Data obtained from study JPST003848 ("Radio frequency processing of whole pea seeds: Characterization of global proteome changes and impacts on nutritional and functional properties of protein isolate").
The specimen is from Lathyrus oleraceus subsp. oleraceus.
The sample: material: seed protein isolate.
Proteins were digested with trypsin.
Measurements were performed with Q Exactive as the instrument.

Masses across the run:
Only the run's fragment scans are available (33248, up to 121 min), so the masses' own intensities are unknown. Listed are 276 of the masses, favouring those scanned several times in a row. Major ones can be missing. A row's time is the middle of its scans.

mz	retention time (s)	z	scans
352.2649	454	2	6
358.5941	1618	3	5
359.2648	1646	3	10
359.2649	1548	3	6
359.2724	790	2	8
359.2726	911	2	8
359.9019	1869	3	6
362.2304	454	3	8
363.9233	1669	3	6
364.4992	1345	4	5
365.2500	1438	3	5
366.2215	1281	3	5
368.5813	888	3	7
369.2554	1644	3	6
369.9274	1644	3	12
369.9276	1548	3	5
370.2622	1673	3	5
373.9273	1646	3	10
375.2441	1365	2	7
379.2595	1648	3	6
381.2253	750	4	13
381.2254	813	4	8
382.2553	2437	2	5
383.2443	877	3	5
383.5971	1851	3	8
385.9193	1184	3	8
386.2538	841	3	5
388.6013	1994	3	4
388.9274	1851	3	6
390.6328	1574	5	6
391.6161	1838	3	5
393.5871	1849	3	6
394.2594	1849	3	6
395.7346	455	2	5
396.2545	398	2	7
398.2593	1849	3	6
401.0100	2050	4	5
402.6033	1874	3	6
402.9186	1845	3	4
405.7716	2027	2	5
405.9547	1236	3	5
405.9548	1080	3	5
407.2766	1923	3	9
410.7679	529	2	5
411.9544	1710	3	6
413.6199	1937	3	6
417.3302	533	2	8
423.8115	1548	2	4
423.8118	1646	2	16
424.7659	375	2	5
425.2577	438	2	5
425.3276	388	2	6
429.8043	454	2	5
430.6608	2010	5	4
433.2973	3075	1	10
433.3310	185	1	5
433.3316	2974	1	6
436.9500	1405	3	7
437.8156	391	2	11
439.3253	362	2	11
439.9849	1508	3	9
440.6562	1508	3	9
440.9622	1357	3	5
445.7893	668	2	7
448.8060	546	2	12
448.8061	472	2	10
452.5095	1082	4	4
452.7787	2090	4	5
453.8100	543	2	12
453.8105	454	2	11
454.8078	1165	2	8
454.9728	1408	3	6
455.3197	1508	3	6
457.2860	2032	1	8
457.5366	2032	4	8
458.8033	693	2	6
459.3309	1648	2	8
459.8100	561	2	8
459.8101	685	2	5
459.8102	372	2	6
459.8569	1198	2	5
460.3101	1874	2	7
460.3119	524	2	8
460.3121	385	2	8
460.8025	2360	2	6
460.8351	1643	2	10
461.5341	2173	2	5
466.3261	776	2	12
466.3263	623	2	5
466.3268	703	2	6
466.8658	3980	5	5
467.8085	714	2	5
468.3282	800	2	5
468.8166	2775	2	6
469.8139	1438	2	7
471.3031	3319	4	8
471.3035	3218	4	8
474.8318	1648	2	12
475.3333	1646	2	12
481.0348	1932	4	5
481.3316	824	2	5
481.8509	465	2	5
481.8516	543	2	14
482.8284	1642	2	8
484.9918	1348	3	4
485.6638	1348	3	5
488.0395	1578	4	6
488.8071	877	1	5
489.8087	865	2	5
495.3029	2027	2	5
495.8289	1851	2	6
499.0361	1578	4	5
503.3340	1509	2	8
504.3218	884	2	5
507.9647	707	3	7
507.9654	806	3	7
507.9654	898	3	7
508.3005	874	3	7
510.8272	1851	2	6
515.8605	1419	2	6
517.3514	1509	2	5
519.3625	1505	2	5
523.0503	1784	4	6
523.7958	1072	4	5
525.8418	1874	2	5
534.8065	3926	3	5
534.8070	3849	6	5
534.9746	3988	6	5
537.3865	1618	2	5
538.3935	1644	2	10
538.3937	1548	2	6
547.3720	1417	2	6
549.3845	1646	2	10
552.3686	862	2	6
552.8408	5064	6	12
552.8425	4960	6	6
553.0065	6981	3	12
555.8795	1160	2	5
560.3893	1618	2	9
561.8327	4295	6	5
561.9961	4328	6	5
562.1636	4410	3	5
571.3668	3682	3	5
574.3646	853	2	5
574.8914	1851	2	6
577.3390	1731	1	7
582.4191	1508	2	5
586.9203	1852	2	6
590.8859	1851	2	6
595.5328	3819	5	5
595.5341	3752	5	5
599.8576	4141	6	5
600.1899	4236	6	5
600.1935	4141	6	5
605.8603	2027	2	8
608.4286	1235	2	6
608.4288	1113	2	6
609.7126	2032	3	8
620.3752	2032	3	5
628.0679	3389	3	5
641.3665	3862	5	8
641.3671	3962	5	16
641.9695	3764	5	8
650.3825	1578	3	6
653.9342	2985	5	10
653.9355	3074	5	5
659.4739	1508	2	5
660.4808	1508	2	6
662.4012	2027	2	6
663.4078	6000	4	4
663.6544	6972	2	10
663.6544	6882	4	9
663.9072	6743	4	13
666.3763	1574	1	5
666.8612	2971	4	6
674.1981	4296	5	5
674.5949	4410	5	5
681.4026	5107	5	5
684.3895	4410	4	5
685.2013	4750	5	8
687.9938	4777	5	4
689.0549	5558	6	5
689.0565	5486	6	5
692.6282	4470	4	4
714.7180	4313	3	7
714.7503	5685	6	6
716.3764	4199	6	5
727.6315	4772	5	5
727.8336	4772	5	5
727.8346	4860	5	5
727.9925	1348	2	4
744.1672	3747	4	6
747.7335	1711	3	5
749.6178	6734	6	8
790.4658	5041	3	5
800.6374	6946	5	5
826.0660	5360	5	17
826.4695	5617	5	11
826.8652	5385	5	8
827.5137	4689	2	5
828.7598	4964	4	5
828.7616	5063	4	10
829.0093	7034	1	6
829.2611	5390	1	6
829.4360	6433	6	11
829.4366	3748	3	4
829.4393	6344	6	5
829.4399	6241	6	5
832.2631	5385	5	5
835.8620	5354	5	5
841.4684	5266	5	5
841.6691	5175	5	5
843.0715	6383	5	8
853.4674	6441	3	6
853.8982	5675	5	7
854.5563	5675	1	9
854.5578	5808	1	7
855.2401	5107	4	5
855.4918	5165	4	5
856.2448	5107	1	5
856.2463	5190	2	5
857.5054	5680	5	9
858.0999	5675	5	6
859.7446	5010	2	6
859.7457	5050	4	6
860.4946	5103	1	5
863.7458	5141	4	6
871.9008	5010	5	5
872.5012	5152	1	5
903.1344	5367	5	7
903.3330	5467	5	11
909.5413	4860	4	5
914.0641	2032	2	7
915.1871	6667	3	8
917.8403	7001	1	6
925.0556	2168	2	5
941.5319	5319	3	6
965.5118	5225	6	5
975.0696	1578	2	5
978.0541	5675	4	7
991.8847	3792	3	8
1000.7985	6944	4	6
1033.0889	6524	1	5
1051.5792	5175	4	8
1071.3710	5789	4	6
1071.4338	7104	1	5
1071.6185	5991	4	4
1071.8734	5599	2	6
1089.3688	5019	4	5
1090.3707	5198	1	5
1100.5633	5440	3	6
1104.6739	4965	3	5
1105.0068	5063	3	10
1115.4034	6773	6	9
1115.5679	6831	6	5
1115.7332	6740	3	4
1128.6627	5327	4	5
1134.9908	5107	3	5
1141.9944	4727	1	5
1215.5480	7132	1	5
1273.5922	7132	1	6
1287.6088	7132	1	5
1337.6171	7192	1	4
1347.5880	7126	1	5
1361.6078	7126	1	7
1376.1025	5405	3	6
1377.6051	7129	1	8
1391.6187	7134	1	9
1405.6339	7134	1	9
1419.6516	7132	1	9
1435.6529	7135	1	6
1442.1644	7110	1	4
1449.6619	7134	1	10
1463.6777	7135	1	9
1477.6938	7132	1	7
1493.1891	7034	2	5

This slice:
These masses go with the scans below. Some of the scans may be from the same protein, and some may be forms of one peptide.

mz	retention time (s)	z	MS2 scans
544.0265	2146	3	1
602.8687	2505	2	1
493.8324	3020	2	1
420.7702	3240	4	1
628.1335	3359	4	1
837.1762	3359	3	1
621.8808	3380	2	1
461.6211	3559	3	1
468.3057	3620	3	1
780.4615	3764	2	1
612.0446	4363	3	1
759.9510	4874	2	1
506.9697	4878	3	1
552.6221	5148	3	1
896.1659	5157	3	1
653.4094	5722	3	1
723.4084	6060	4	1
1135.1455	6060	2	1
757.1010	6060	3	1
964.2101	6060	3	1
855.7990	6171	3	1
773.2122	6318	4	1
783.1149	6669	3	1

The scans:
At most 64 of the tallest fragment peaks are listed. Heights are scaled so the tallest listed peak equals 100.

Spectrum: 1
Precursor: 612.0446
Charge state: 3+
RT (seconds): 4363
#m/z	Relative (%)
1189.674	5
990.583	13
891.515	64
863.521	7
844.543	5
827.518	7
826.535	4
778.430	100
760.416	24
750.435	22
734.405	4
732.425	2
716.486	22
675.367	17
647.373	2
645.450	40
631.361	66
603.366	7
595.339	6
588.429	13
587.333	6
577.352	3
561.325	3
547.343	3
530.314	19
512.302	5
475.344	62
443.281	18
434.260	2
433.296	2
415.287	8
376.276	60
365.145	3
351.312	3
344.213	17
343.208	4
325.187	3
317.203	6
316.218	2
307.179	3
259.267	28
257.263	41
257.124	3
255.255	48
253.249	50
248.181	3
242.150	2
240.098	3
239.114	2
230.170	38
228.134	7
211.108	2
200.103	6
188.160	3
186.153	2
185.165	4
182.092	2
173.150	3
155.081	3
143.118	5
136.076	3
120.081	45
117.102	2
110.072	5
Rank 1: [+229.1629]-NVSTFLVQAGIVK[+229.1629]
Confidence in the match: very high, 99%
Ion assignments:
y1	376.276
y2	475.344
y3	588.429
y4	645.450
y5	716.486
y6	844.543
b1	344.213
b2	443.281
b3	530.314
b4	631.361
b5	778.430
b6	891.515
b7	990.583
b9	1189.674
y6-NH3	827.518
b3-H2O	512.302
b5-H2O	760.416
a1	316.218
a2	415.287
a4	603.366
a5	750.435
a6	863.521
int QA	200.103
int VQ	228.134
int AGI	242.150
int QAG	257.124
immonium F	120.081
whole tag	230.170

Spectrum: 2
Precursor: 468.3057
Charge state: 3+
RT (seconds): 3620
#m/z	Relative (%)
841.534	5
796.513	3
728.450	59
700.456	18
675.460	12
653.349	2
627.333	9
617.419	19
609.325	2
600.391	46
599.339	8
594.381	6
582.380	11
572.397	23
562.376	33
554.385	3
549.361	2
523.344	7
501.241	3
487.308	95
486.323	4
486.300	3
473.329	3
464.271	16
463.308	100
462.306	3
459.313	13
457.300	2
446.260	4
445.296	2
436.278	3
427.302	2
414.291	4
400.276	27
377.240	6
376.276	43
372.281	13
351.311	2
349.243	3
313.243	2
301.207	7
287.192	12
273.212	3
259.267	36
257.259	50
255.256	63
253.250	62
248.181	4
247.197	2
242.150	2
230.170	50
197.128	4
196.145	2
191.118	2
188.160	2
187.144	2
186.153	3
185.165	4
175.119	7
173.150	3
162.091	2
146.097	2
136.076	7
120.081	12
Rank 1: [+229.1629]-GLSLQLVSK[+229.1629]
Confidence in the match: very high, 99%
Ion assignments:
y1	376.276
y2	463.308
y3	562.376
y4	675.460
b1	287.192
b2	400.276
b3	487.308
b4	600.391
b5	728.450
b6	841.534
y2-H2O	445.296
b4-H2O	582.380
a2	372.281
a3	459.313
a4	572.397
a5	700.456
p-H2O^3	462.306
int LQ	242.150
whole tag	230.170

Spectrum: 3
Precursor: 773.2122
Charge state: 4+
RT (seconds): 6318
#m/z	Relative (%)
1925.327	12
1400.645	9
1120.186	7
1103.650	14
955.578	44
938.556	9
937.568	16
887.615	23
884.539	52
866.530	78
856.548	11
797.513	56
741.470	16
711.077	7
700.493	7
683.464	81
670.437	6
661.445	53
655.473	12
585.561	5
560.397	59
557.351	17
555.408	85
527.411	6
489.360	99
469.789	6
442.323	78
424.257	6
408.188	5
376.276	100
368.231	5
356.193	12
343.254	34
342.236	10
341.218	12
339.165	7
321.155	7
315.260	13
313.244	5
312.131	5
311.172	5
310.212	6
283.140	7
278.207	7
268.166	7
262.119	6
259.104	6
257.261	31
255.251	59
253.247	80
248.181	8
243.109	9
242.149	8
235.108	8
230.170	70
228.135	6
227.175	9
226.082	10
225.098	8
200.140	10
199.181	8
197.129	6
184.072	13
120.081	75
Rank 1: [+229.1629]-IVLQNSAFSGNFNLQNLLILTAIK[+229.1629]
Confidence in the match: very high, 99%
Ion assignments:
y1	376.276
y2	489.360
y3	560.397
y4	661.445
y6	887.615
y18^2	1103.650
b1	343.254
b2	442.323
b3	555.408
b4	683.464
b5	797.513
b6	884.539
b7	955.578
b6-H2O	866.530
b7-H2O	937.568
b7-NH3	938.556
a1	315.260
a3	527.411
a4	655.473
a6	856.548
int LL-CO	199.181
int NL-CO	200.140
int LL	227.175
int NL	228.135
int FS	235.108
int LQ	242.149
int QN	243.109
int SGN	259.104
int NF	262.119
int VLQ	341.218
int LQN	356.193
immonium F	120.081
whole tag	230.170

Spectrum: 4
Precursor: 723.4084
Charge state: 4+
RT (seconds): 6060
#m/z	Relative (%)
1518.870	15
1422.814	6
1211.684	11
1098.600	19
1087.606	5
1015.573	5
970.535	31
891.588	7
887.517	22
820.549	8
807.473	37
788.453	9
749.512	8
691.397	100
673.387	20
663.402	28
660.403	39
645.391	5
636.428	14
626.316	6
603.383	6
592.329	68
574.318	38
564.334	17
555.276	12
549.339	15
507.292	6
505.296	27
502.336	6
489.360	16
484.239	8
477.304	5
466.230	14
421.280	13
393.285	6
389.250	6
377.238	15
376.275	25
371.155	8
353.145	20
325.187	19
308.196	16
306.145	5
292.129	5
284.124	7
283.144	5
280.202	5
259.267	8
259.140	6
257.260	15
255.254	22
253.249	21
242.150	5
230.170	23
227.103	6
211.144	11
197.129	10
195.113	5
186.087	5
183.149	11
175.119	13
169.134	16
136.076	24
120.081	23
Rank 1: [+229.1629]-FQSVPVQAGQTPPLLQYFGTLLTR
Confidence in the match: very high, 99%
Ion assignments:
y1	175.119
y3	389.250
y4	502.336
y5	603.383
y6	660.403
y7	807.473
y8	970.535
y9	1098.600
y10	1211.684
y13	1518.870
b1	377.238
b2	505.296
b3	592.329
b4	691.397
b5	788.453
b6	887.517
b7	1015.573
y2-NH3	259.140
b3-H2O	574.318
b4-H2O	673.387
a2	477.304
a3	564.334
a4	663.402
int VP-CO	169.134
int PL-CO	183.149
int GQ	186.087
int PP	195.113
int VP	197.129
int PL	211.144
int LQ	242.150
int QY	292.129
int FGT	306.145
int PPL	308.196
int PVQ	325.187
int PPLL	421.280
int PPLLQ	549.339
immonium F	120.081
immonium Y	136.076
whole tag	230.170

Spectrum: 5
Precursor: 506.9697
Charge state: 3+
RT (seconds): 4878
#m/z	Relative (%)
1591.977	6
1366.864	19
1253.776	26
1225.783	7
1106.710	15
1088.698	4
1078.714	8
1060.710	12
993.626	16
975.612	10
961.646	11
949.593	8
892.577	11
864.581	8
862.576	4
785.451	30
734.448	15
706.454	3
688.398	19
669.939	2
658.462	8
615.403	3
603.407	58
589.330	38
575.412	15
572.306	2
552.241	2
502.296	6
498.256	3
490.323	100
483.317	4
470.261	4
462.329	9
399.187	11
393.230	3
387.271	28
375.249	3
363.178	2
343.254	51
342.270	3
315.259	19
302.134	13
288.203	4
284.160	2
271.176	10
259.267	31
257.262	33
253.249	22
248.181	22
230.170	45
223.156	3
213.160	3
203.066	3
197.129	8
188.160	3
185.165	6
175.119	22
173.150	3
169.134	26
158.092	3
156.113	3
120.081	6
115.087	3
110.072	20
Rank 1: [+229.1629]-IFLMPVSDVIR
Confidence in the match: very high, 99%
Ion assignments:
y1	175.119
y2	288.203
y3	387.271
y4	502.296
y5	589.330
y6	688.398
y7	785.451
y7^2	393.230
b1	343.254
b2	490.323
b3	603.407
b4	734.448
y1-NH3	158.092
y2-NH3	271.176
y5-NH3	572.306
a1	315.259
a2	462.329
a3	575.412
a4	706.454
int PV-CO	169.134
int VI-CO	185.165
int PV	197.129
int SD	203.066
int VI	213.160
int PVS	284.160
int VSD	302.134
int PVSD	399.187
int PVSDV	498.256
immonium F	120.081
whole tag	230.170

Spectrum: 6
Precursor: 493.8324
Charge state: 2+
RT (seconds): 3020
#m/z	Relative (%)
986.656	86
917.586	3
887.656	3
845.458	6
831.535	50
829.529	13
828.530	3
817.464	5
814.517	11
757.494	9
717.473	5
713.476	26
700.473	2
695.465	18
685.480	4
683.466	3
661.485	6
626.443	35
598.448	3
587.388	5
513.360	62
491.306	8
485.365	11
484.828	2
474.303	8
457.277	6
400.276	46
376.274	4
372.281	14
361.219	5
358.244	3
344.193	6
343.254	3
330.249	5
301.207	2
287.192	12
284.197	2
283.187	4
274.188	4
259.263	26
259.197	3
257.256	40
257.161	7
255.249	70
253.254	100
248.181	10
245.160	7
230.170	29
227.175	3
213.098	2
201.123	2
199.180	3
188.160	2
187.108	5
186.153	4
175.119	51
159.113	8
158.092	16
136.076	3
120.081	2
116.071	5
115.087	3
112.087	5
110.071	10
Rank 1: [+229.1629]-GLILSVR
Confidence in the match: very high, 99%
Ion assignments:
y1	175.119
y2	274.188
y3	361.219
y4	474.303
y5	587.388
y6	700.473
b1	287.192
b2	400.276
b3	513.360
b4	626.443
b5	713.476
y1-NH3	158.092
y2-NH3	257.161
y3-NH3	344.193
y4-NH3	457.277
b5-H2O	695.465
a1	259.197
a2	372.281
a3	485.365
a4	598.448
a5	685.480
p-H2O^2	484.828
p	986.656
immonium R-NH3	112.087
whole tag	230.170

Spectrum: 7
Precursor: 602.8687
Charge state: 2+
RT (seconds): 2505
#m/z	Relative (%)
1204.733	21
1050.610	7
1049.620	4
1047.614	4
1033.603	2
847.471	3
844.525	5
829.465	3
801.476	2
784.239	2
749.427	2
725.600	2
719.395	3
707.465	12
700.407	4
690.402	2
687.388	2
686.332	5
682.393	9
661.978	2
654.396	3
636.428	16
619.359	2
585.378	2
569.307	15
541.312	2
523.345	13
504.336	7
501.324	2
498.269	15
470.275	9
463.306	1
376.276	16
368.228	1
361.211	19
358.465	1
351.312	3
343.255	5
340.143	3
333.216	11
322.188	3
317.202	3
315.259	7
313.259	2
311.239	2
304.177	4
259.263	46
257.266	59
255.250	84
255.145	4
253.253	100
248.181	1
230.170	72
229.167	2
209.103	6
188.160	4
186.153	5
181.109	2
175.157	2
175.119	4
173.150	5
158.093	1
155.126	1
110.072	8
Rank 1: LGGRGGALFK[+229.1629]
Confidence in the match: low, 45%
Other candidates: other [low, 55%]
Ion assignments:
y1	376.276
y2	523.345
y3	636.428
y4	707.465
b6	498.269
b7	569.307
b8	682.393
b9	829.465
a9	801.476
p	1204.733
whole tag	230.170

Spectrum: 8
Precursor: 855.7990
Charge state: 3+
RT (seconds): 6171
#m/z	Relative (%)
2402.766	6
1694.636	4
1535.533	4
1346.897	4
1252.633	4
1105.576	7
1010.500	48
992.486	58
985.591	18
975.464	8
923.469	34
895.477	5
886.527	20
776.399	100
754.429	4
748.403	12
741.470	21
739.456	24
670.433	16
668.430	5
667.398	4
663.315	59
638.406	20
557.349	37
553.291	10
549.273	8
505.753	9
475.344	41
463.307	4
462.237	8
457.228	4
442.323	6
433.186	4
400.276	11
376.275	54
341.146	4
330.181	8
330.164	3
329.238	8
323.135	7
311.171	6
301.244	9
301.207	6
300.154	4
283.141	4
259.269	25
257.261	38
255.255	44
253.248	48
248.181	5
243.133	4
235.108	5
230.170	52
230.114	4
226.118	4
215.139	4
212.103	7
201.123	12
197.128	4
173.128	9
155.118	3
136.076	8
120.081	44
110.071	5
Rank 1: [+229.1629]-AVC[+45.9877]NLFSLEGATVVFTYVK[+229.1629]
Confidence in the match: high, 90%
Ion assignments:
y1	376.275
y2	475.344
y3	638.406
y4	739.456
y5	886.527
y6	985.591
b1	301.207
b2	400.276
b3	549.273
b4	663.315
b5	776.399
b6	923.469
b7	1010.500
b9	1252.633
b7-H2O	992.486
b8-H2O	1105.576
a5	748.403
a6	895.477
int SL-CO	173.128
int SL	201.123
int GAT-H2O	212.103
int LE-CO	215.139
int GAT	230.114
int FS	235.108
int LE	243.133
int LEG	300.154
int SLE	330.164
int NLFS	462.237
immonium F	120.081
immonium Y	136.076
whole tag	230.170

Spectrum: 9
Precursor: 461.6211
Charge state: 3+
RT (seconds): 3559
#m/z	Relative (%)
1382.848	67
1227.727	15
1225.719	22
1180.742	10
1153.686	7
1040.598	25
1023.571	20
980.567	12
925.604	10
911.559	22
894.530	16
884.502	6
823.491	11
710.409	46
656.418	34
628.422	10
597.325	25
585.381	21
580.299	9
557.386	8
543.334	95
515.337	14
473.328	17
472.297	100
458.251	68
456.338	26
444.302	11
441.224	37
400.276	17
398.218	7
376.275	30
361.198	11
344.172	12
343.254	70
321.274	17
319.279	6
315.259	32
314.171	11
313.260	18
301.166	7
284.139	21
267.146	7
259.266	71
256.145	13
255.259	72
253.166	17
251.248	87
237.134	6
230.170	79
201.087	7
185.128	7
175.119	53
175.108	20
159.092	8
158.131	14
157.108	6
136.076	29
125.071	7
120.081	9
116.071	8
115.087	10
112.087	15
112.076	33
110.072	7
Rank 1: [+229.1629]-IEAILRPWR
Confidence in the match: very high, 99%
Ion assignments:
y1	175.119
y2	361.198
y3	458.251
y7	911.559
y8	1040.598
b1	343.254
b2	472.297
b3	543.334
b4	656.418
b6	925.604
y1-H2O	157.108
y2-NH3	344.172
y3-NH3	441.224
y4-NH3	597.325
y5-NH3	710.409
y6-NH3	823.491
y7-NH3	894.530
y8-NH3	1023.571
a1	315.259
a2	444.302
a3	515.337
a4	628.422
p	1382.848
int AI	185.128
int EA	201.087
int PW-CO	256.145
int PW	284.139
int EAI	314.171
immonium R-NH3	112.087
immonium W	159.092
whole tag	230.170

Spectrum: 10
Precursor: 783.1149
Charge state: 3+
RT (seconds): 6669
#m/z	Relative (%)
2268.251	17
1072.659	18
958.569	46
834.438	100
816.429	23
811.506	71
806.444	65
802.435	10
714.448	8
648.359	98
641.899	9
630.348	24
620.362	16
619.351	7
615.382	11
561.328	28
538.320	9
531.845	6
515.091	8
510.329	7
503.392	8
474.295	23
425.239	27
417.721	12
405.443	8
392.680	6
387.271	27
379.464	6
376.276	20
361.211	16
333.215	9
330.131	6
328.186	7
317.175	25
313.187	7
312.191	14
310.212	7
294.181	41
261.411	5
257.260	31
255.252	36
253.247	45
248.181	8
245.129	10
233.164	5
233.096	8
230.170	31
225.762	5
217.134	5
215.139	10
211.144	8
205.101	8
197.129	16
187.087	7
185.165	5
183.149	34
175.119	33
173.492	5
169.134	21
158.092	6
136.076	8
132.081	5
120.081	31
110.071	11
Rank 1: [+229.1629]-MLSSWPITMIFPVIDIVR
Confidence in the match: high, 90%
Ion assignments:
y1	175.119
y3	387.271
y5	615.382
y6	714.448
y7	811.506
y8	958.569
b1	361.211
b2	474.295
b3	561.328
b4	648.359
b5	834.438
y1-NH3	158.092
b4-H2O	630.348
b5-H2O	816.429
a1	333.215
a4	620.362
a5	806.444
int PV-CO	169.134
int PI-CO	183.149
int PV	197.129
int TM-CO	205.101
int PI	211.144
int IT	215.139
int FP-CO	217.134
int TM	233.096
int FP	245.129
int PIT-H2O	294.181
int PVI	310.212
int PIT	312.191
int VID	328.186
int PVID	425.239
int PVIDI	538.320
immonium F	120.081
whole tag	230.170

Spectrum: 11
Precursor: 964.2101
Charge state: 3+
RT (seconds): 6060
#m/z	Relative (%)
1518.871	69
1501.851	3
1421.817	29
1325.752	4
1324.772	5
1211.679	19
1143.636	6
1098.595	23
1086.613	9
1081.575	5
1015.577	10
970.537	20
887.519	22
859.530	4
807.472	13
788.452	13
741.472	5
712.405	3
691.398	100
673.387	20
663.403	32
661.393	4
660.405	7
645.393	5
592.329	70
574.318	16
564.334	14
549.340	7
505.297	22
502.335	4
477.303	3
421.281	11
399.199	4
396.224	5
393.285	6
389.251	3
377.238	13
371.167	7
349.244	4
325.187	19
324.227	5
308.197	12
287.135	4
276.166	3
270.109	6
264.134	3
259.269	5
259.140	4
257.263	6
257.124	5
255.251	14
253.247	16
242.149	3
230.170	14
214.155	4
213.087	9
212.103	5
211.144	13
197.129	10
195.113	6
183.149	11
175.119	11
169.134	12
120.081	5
Same neutral mass as scan 4, in a different charge state and at about the same time. The peaks in common include that scan's y3, y4, y6, y7, y8, y9, y10 and y13.
Rank 1: [+229.1629]-FQSVPVQAGQTPPLLQYFGTLLTR
Confidence in the match: very high, 99%
Ion assignments:
y1	175.119
y2	276.166
y3	389.251
y4	502.335
y6	660.405
y7	807.472
y8	970.537
y9	1098.595
y10	1211.679
y11	1324.772
y12	1421.817
y13	1518.871
b1	377.238
b2	505.297
b3	592.329
b4	691.398
b5	788.452
b6	887.519
b7	1015.577
b8	1086.613
b9	1143.636
y2-NH3	259.140
y9-NH3	1081.575
y13-NH3	1501.851
b3-H2O	574.318
b4-H2O	673.387
a1	349.244
a2	477.303
a3	564.334
a4	663.403
a6	859.530
int VP-CO	169.134
int PL-CO	183.149
int PP	195.113
int VP	197.129
int PL	211.144
int LQ-CO	214.155
int LQ	242.149
int QAG	257.124
int GQT	287.135
int PPL	308.197
int PLL	324.227
int PVQ	325.187
int PVQA	396.224
int PPLL	421.281
int PPLLQ	549.340
int PPLLQY	712.405
immonium F	120.081
whole tag	230.170

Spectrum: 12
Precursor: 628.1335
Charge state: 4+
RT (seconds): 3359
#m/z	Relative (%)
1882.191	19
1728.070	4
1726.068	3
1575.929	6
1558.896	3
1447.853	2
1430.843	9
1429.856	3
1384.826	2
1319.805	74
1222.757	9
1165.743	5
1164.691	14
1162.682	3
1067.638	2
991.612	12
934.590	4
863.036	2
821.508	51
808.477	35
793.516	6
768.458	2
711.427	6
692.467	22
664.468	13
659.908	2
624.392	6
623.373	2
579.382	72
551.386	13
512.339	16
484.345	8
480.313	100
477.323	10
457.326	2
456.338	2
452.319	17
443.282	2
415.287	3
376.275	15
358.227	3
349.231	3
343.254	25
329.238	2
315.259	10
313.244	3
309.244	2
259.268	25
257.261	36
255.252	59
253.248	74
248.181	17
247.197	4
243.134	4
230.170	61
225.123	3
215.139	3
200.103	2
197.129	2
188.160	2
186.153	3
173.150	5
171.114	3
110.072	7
Rank 1: [+229.1629]-LHVIELGAQPGK[+229.1629]PSFTK[+229.1629]
Confidence in the match: very high, 99%
Ion assignments:
y1	376.275
y2	477.323
y3	624.392
y4	711.427
y5	808.477
y6	1165.743
y7	1222.757
y8	1319.805
y11	1575.929
b1	343.254
b2	480.313
b3	579.382
b4	692.467
b5	821.508
b6	934.590
b7	991.612
y9-H2O	1429.856
y9-NH3	1430.843
y11-NH3	1558.896
a1	315.259
a2	452.319
a3	551.386
a4	664.468
a5	793.516
int LG	171.114
int AQ	200.103
int IE-CO	215.139
int IE-H2O	225.123
int IE	243.134
int GK[+229.1629]	415.287
int PGK[+229.1629]	512.339
immonium H	110.072
whole tag	230.170

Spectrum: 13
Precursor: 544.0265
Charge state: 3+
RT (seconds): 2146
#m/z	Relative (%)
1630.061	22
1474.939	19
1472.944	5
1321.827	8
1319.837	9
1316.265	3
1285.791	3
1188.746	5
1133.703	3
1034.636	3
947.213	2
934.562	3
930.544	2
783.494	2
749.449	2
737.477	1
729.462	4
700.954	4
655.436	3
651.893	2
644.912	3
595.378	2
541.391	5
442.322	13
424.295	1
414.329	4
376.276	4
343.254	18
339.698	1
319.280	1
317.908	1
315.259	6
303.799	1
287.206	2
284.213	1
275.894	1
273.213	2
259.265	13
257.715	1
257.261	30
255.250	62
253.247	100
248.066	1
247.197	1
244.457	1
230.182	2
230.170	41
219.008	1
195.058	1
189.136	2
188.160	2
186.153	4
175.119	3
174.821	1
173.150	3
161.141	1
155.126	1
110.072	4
Rank 1: [+229.1629]-LVVNQNK[+229.1629]K[+229.1629]
Confidence in the match: high, 90%
Ion assignments:
y1	376.276
y3^2	424.295
y6	1188.746
b1	343.254
b2	442.322
b3	541.391
b4	655.436
b5	783.494
a1	315.259
a2	414.329
p	1630.061
whole tag	230.170

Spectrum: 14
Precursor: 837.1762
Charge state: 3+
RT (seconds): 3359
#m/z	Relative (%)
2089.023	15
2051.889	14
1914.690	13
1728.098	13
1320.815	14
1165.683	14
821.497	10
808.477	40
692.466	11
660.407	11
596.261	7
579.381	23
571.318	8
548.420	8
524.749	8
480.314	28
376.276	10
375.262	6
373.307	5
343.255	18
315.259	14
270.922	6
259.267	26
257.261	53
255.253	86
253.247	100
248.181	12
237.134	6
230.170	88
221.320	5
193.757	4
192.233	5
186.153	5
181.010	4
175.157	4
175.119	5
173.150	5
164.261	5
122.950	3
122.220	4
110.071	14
Same neutral mass as scan 12, at another charge and at about the same time. Recurring here: scan 12's b1, b2, b3, b4, y1 and y5.
Rank 1: [+229.1629]-LHVIELGAQPGK[+229.1629]PSFTK[+229.1629]
Confidence in the match: very high, 99%
Ion assignments:
y1	376.276
y5	808.477
y8^2	660.407
b1	343.255
b2	480.314
b3	579.381
b4	692.466
a1	315.259
immonium H	110.071
whole tag	230.170

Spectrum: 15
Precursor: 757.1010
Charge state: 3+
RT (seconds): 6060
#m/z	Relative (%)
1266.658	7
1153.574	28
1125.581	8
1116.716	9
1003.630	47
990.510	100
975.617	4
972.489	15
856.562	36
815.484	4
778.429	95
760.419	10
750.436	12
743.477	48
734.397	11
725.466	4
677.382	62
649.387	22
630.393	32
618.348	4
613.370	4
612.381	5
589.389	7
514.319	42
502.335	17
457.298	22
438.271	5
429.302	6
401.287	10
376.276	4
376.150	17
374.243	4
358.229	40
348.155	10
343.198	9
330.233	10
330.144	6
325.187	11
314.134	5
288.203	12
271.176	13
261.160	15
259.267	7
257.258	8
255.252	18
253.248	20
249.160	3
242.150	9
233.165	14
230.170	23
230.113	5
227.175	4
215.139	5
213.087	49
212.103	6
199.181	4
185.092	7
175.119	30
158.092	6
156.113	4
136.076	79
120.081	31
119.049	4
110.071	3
Rank 1: [+229.1629]-QVGYTPDYLFLLQTILR
Confidence in the match: very high, 99%
Ion assignments:
y1	175.119
y2	288.203
y3	401.287
y4	502.335
y5	630.393
y6	743.477
y7	856.562
y8	1003.630
y9	1116.716
b1	358.229
b2	457.298
b3	514.319
b4	677.382
b5	778.429
b7	990.510
b8	1153.574
b9	1266.658
y1-NH3	158.092
y2-NH3	271.176
y5-H2O	612.381
y5-NH3	613.370
y6-H2O	725.466
b5-H2O	760.419
a1	330.233
a2	429.302
a4	649.387
a5	750.436
a8	1125.581
int PD-CO	185.092
int LL-CO	199.181
int QT-H2O	212.103
int PD	213.087
int TI	215.139
int LL	227.175
int QT	230.113
int LF-CO	233.165
int LQ	242.150
int LF	261.160
int TPD	314.134
int LQT-H2O	325.187
int LQT	343.198
int LFL	374.243
int PDY	376.150
immonium F	120.081
immonium Y	136.076
whole tag	230.170

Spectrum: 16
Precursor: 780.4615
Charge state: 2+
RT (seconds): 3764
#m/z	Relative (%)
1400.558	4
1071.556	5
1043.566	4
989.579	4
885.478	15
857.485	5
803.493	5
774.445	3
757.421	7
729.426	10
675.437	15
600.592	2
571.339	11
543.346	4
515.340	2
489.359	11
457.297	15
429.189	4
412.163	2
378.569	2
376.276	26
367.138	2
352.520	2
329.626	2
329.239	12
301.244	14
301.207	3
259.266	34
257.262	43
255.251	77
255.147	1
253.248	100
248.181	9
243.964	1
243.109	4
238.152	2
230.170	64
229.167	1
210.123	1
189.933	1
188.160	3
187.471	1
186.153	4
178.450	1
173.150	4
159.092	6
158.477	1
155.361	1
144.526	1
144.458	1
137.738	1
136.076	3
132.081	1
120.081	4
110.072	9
Rank 1: [+229.1629]-VQNWQWLK[+229.1629]
Confidence in the match: very high, 99%
Ion assignments:
y1	376.276
y2	489.359
y3	675.437
y4	803.493
y5	989.579
b1	329.239
b2	457.297
b3	571.339
b4	757.421
b5	885.478
b6	1071.556
a1	301.244
a3	543.346
a4	729.426
a5	857.485
a6	1043.566
int QNW	429.189
immonium W	159.092
whole tag	230.170

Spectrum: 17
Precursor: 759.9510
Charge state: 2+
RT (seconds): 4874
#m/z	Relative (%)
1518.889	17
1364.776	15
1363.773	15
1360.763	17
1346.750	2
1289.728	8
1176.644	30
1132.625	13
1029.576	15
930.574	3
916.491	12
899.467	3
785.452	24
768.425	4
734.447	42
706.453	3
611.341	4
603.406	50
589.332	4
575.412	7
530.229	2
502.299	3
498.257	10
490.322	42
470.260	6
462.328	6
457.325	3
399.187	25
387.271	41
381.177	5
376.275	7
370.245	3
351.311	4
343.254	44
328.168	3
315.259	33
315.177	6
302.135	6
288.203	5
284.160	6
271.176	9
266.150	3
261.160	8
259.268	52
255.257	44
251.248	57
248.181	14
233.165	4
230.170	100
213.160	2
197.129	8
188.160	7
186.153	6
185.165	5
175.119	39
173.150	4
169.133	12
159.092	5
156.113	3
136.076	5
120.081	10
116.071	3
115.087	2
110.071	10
The same neutral mass as scan 5, at another charge and at about the same time. The peaks in common include that scan's b3, b4, y1, y2, y3, y4, y5 and y7.
Rank 1: [+229.1629]-IFLMPVSDVIR
Confidence in the match: very high, 99%
Ion assignments:
y1	175.119
y2	288.203
y3	387.271
y4	502.299
y5	589.332
y7	785.452
y8	916.491
y9	1029.576
y10	1176.644
b1	343.254
b2	490.322
b3	603.406
b4	734.447
b6	930.574
b8	1132.625
y2-NH3	271.176
y3-NH3	370.245
y7-NH3	768.425
y8-NH3	899.467
a1	315.259
a2	462.328
a3	575.412
a4	706.453
p	1518.889
int PV-CO	169.133
int VI-CO	185.165
int PV	197.129
int VI	213.160
int FL-CO	233.165
int FL	261.160
int PVS-H2O	266.150
int PVS	284.160
int VSD	302.135
int MPV	328.168
int PVSD	399.187
int PVSDV	498.257
int PVSDVI	611.341
immonium F	120.081
whole tag	230.170

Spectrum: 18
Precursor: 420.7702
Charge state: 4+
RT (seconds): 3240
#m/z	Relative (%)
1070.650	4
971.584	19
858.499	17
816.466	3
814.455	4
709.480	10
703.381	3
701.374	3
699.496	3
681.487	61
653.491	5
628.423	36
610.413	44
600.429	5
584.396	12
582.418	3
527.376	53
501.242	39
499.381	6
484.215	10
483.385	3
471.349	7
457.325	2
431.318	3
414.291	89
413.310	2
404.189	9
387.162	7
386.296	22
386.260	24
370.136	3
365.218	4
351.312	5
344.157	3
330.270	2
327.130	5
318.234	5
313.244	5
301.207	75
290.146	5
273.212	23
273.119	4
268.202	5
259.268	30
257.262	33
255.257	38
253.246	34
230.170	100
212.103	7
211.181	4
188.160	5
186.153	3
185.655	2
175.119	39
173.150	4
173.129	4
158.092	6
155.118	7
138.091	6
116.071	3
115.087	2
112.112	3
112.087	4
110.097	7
Rank 1: not identified

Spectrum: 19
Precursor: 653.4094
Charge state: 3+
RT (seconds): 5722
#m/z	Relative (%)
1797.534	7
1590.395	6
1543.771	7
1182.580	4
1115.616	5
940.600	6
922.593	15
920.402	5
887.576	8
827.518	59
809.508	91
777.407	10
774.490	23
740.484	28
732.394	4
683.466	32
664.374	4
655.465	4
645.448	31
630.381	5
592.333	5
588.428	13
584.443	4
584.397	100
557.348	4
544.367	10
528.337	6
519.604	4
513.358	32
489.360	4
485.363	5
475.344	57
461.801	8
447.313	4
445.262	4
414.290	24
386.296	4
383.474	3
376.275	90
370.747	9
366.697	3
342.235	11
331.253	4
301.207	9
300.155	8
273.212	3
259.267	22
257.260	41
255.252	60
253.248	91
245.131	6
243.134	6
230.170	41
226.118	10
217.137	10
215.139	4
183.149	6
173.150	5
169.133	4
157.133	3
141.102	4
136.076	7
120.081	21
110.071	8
Rank 1: [+229.1629]-ALVAVGSLMLEGLVK[+229.1629]
Confidence in the match: very high, 99%
Ion assignments:
y1	376.275
y2	475.344
y3	588.428
y4	645.448
y5	774.490
y6	887.576
b1	301.207
b2	414.290
b3	513.358
b4	584.397
b5	683.466
b6	740.484
b7	827.518
b8	940.600
y8-H2O^2	557.348
b7-H2O	809.508
b8-H2O	922.593
a1	273.212
a2	386.296
a3	485.363
int LE-CO	215.139
int LM-CO	217.137
int LE	243.134
int LM	245.131
int LEG	300.155
whole tag	230.170

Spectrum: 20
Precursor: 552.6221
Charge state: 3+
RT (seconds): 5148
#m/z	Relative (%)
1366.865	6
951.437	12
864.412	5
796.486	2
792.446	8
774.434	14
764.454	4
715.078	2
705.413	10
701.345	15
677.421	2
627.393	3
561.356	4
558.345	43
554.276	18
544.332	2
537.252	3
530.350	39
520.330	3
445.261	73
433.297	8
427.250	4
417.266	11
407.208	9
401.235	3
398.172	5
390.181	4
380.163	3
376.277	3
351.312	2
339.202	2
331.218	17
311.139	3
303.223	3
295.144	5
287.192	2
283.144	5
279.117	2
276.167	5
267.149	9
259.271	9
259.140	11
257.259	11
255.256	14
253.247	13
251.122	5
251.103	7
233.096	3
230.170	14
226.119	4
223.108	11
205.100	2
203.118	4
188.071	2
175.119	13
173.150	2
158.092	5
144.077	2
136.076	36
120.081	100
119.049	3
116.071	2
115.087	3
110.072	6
Rank 1: [+229.1629]-TNIFSYFFMTR
Confidence in the match: very high, 99%
Ion assignments:
y1	175.119
y2	276.167
y3	407.208
y4	554.276
y5	701.345
y6	864.412
y7	951.437
b1	331.218
b2	445.261
b3	558.345
b4	705.413
b5	792.446
y1-NH3	158.092
y2-NH3	259.140
y3-NH3	390.181
y4-NH3	537.252
b2-H2O	427.250
b5-H2O	774.434
a1	303.223
a2	417.266
a3	530.350
a4	677.421
a5	764.454
int MT-CO	205.100
int SY-CO	223.108
int MT	233.096
int SY	251.103
int FM-CO	251.122
int FF-CO	267.149
int FM	279.117
int YF-CO	283.144
int FF	295.144
int YF	311.139
int FMT	380.163
int FSY	398.172
immonium F	120.081
immonium Y	136.076
whole tag	230.170

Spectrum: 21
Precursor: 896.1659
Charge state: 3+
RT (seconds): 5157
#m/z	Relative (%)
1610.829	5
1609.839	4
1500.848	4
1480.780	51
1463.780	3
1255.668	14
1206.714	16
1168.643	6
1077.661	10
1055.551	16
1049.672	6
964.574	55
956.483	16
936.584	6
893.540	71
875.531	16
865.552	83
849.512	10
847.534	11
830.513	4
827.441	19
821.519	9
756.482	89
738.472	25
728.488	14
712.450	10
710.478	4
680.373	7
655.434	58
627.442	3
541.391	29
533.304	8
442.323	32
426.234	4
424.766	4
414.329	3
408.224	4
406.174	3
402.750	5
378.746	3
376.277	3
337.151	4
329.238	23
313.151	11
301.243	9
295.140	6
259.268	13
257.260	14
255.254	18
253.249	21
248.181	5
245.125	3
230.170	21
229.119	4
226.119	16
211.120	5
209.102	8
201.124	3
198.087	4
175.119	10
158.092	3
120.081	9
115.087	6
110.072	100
Rank 1: [+229.1629]-VIVNTHAIEPQSLVEFFGTLSR
Confidence in the match: very high, 99%
Ion assignments:
y1	175.119
y5	533.304
y6	680.373
y7	827.441
y8	956.483
y9	1055.551
y10	1168.643
y11	1255.668
y13	1480.780
b1	329.238
b2	442.323
b3	541.391
b4	655.434
b5	756.482
b6	893.540
b7	964.574
b8	1077.661
b9	1206.714
y1-NH3	158.092
y2-NH3	245.125
b5-H2O	738.472
b6-H2O	875.531
b12-H2O	1500.848
a1	301.243
a2	414.329
a4	627.442
a5	728.488
a6	865.552
a7	936.584
a8	1049.672
int SL	201.124
int HA	209.102
int PQ	226.119
int VE	229.119
int PQS-H2O	295.140
int PQS	313.151
int PQSL	426.234
immonium H	110.072
immonium F	120.081
whole tag	230.170

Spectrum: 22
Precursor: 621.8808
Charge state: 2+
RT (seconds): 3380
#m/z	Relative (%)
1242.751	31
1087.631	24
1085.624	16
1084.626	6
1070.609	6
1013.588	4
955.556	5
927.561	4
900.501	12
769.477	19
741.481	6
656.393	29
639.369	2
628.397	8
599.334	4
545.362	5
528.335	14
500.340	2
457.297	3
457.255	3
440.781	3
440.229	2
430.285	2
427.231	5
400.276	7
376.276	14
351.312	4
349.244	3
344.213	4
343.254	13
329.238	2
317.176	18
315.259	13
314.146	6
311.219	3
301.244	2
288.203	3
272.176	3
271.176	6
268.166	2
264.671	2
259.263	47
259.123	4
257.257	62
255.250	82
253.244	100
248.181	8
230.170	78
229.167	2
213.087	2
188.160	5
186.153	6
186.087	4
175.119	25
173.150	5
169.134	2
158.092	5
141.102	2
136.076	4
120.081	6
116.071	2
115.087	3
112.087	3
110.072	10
Rank 1: [+229.1629]-IGQQLWLR
Confidence in the match: very high, 99%
Ion assignments:
y1	175.119
y2	288.203
y7	900.501
b1	343.254
b2	400.276
b3	528.335
b4	656.393
b5	769.477
b6	955.556
y1-NH3	158.092
y2-NH3	271.176
y3-NH3	457.255
b4-NH3	639.369
a1	315.259
a3	500.340
a4	628.397
a5	741.481
a6	927.561
p	1242.751
int GQQ	314.146
int GQQL	427.231
immonium R-NH3	112.087
whole tag	230.170

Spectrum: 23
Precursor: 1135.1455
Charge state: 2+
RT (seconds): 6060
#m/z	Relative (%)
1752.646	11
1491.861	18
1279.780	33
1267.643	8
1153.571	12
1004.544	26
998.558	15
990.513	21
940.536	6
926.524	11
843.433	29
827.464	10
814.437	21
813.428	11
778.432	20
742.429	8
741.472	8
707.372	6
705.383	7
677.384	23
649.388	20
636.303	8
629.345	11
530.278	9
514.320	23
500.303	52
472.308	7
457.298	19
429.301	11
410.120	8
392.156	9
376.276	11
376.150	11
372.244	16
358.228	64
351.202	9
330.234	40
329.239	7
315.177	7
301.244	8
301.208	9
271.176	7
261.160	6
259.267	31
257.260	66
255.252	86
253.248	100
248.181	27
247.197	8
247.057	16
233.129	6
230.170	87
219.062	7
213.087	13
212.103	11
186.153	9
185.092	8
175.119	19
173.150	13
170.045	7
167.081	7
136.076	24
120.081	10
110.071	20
The same neutral mass as scan 15, at another charge and at about the same time. Recurring here: that scan's b1, b2, b3, b4, b5, b7, b8 and y1.
Rank 1: [+229.1629]-QVGYTPDYLFLLQTILR
Confidence in the match: very high, 99%
Ion assignments:
y1	175.119
y10	1279.780
y12	1491.861
b1	358.228
b2	457.298
b3	514.320
b4	677.384
b5	778.432
b7	990.513
b8	1153.571
y2-NH3	271.176
a1	330.234
a2	429.301
a4	649.388
int PDY	376.150
int PDYLF	636.303
immonium F	120.081
immonium Y	136.076
whole tag	230.170

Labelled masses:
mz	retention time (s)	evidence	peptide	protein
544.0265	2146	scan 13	[+229.1629]-LVVNQNK[+229.1629]K[+229.1629]	Clathrin heavy chain (A0A9D4Y8V1)
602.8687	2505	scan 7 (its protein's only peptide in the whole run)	LGGRGGALFK[+229.1629] (only a guess)	tryptophan--tRNA ligase (A0A9D4WKE3), if the peptide is right (rests on one peptide)
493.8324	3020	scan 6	[+229.1629]-GLILSVR	Clathrin heavy chain (A0A9D4Y8V1)
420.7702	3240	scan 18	unlabelled	-
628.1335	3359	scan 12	[+229.1629]-LHVIELGAQPGK[+229.1629]PSFTK[+229.1629]	Clathrin heavy chain (A0A9D4Y8V1)
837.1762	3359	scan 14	[+229.1629]-LHVIELGAQPGK[+229.1629]PSFTK[+229.1629]	Clathrin heavy chain (A0A9D4Y8V1)
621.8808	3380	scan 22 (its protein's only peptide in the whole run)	[+229.1629]-IGQQLWLR	COP9 signalosome complex subunit 8 (A0A9D5H172) (rests on one peptide)
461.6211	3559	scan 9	[+229.1629]-IEAILRPWR	Beta-galactosidase (A0A9D4XTJ1)
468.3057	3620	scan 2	[+229.1629]-GLSLQLVSK[+229.1629]	Glucose and ribitol dehydrogenase (A0A9D5A5M3)
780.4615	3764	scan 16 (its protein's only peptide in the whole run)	[+229.1629]-VQNWQWLK[+229.1629]	Malate synthase (A0A9D4XIW6) (rests on one peptide)
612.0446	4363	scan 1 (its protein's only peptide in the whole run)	[+229.1629]-NVSTFLVQAGIVK[+229.1629]	Protein translation factor SUI1 (A0A9D4X4S7) (rests on one peptide)
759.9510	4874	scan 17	[+229.1629]-IFLMPVSDVIR	Beta-galactosidase (A0A9D4XTJ1)
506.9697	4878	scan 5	[+229.1629]-IFLMPVSDVIR	Beta-galactosidase (A0A9D4XTJ1)
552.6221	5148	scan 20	[+229.1629]-TNIFSYFFMTR	Glucose and ribitol dehydrogenase (A0A9D5A5M3)
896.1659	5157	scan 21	[+229.1629]-VIVNTHAIEPQSLVEFFGTLSR	Clathrin heavy chain (A0A9D4Y8V1)
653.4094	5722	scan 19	[+229.1629]-ALVAVGSLMLEGLVK[+229.1629]	Phospholipase A-2-activating protein (A0A9D4ZXX3)
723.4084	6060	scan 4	[+229.1629]-FQSVPVQAGQTPPLLQYFGTLLTR	Clathrin heavy chain (A0A9D4Y8V1)
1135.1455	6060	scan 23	[+229.1629]-QVGYTPDYLFLLQTILR	Clathrin heavy chain (A0A9D4Y8V1)
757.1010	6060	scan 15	[+229.1629]-QVGYTPDYLFLLQTILR	Clathrin heavy chain (A0A9D4Y8V1)
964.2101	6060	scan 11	[+229.1629]-FQSVPVQAGQTPPLLQYFGTLLTR	Clathrin heavy chain (A0A9D4Y8V1)
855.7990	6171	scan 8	[+229.1629]-AVC[+45.9877]NLFSLEGATVVFTYVK[+229.1629]	Glucose and ribitol dehydrogenase (A0A9D5A5M3)
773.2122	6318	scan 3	[+229.1629]-IVLQNSAFSGNFNLQNLLILTAIK[+229.1629]	Clathrin heavy chain (A0A9D4Y8V1)
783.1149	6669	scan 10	[+229.1629]-MLSSWPITMIFPVIDIVR	Phospholipase A-2-activating protein (A0A9D4ZXX3)

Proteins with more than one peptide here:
- Scans 2, 8 and 20: 3 peptides of Glucose and ribitol dehydrogenase (KIW84_064039, A0A9D5A5M3). These scans cover residues 161-179, 261-271 and 314-322 of its 397 residues.
- Scans 3, 4, 6, 11, 12, 13, 14, 15, 21 and 23: 7 peptides of Clathrin heavy chain (KIW84_021066, A0A9D4Y8V1). These scans cover residues 241-257, 413-436, 450-457, 519-535, 652-673, 844-850 and 1024-1047 of its 1703 residues.
- Scans 5, 9 and 17: 2 peptides of Beta-galactosidase (KIW84_030866, A0A9D4XTJ1). These scans cover residues 103-111 and 191-201 of its 227 residues.
- Scans 10 and 19: 2 peptides of Phospholipase A-2-activating protein (KIW84_074342, A0A9D4ZXX3). These scans cover residues 557-574 and 704-718 of its 755 residues.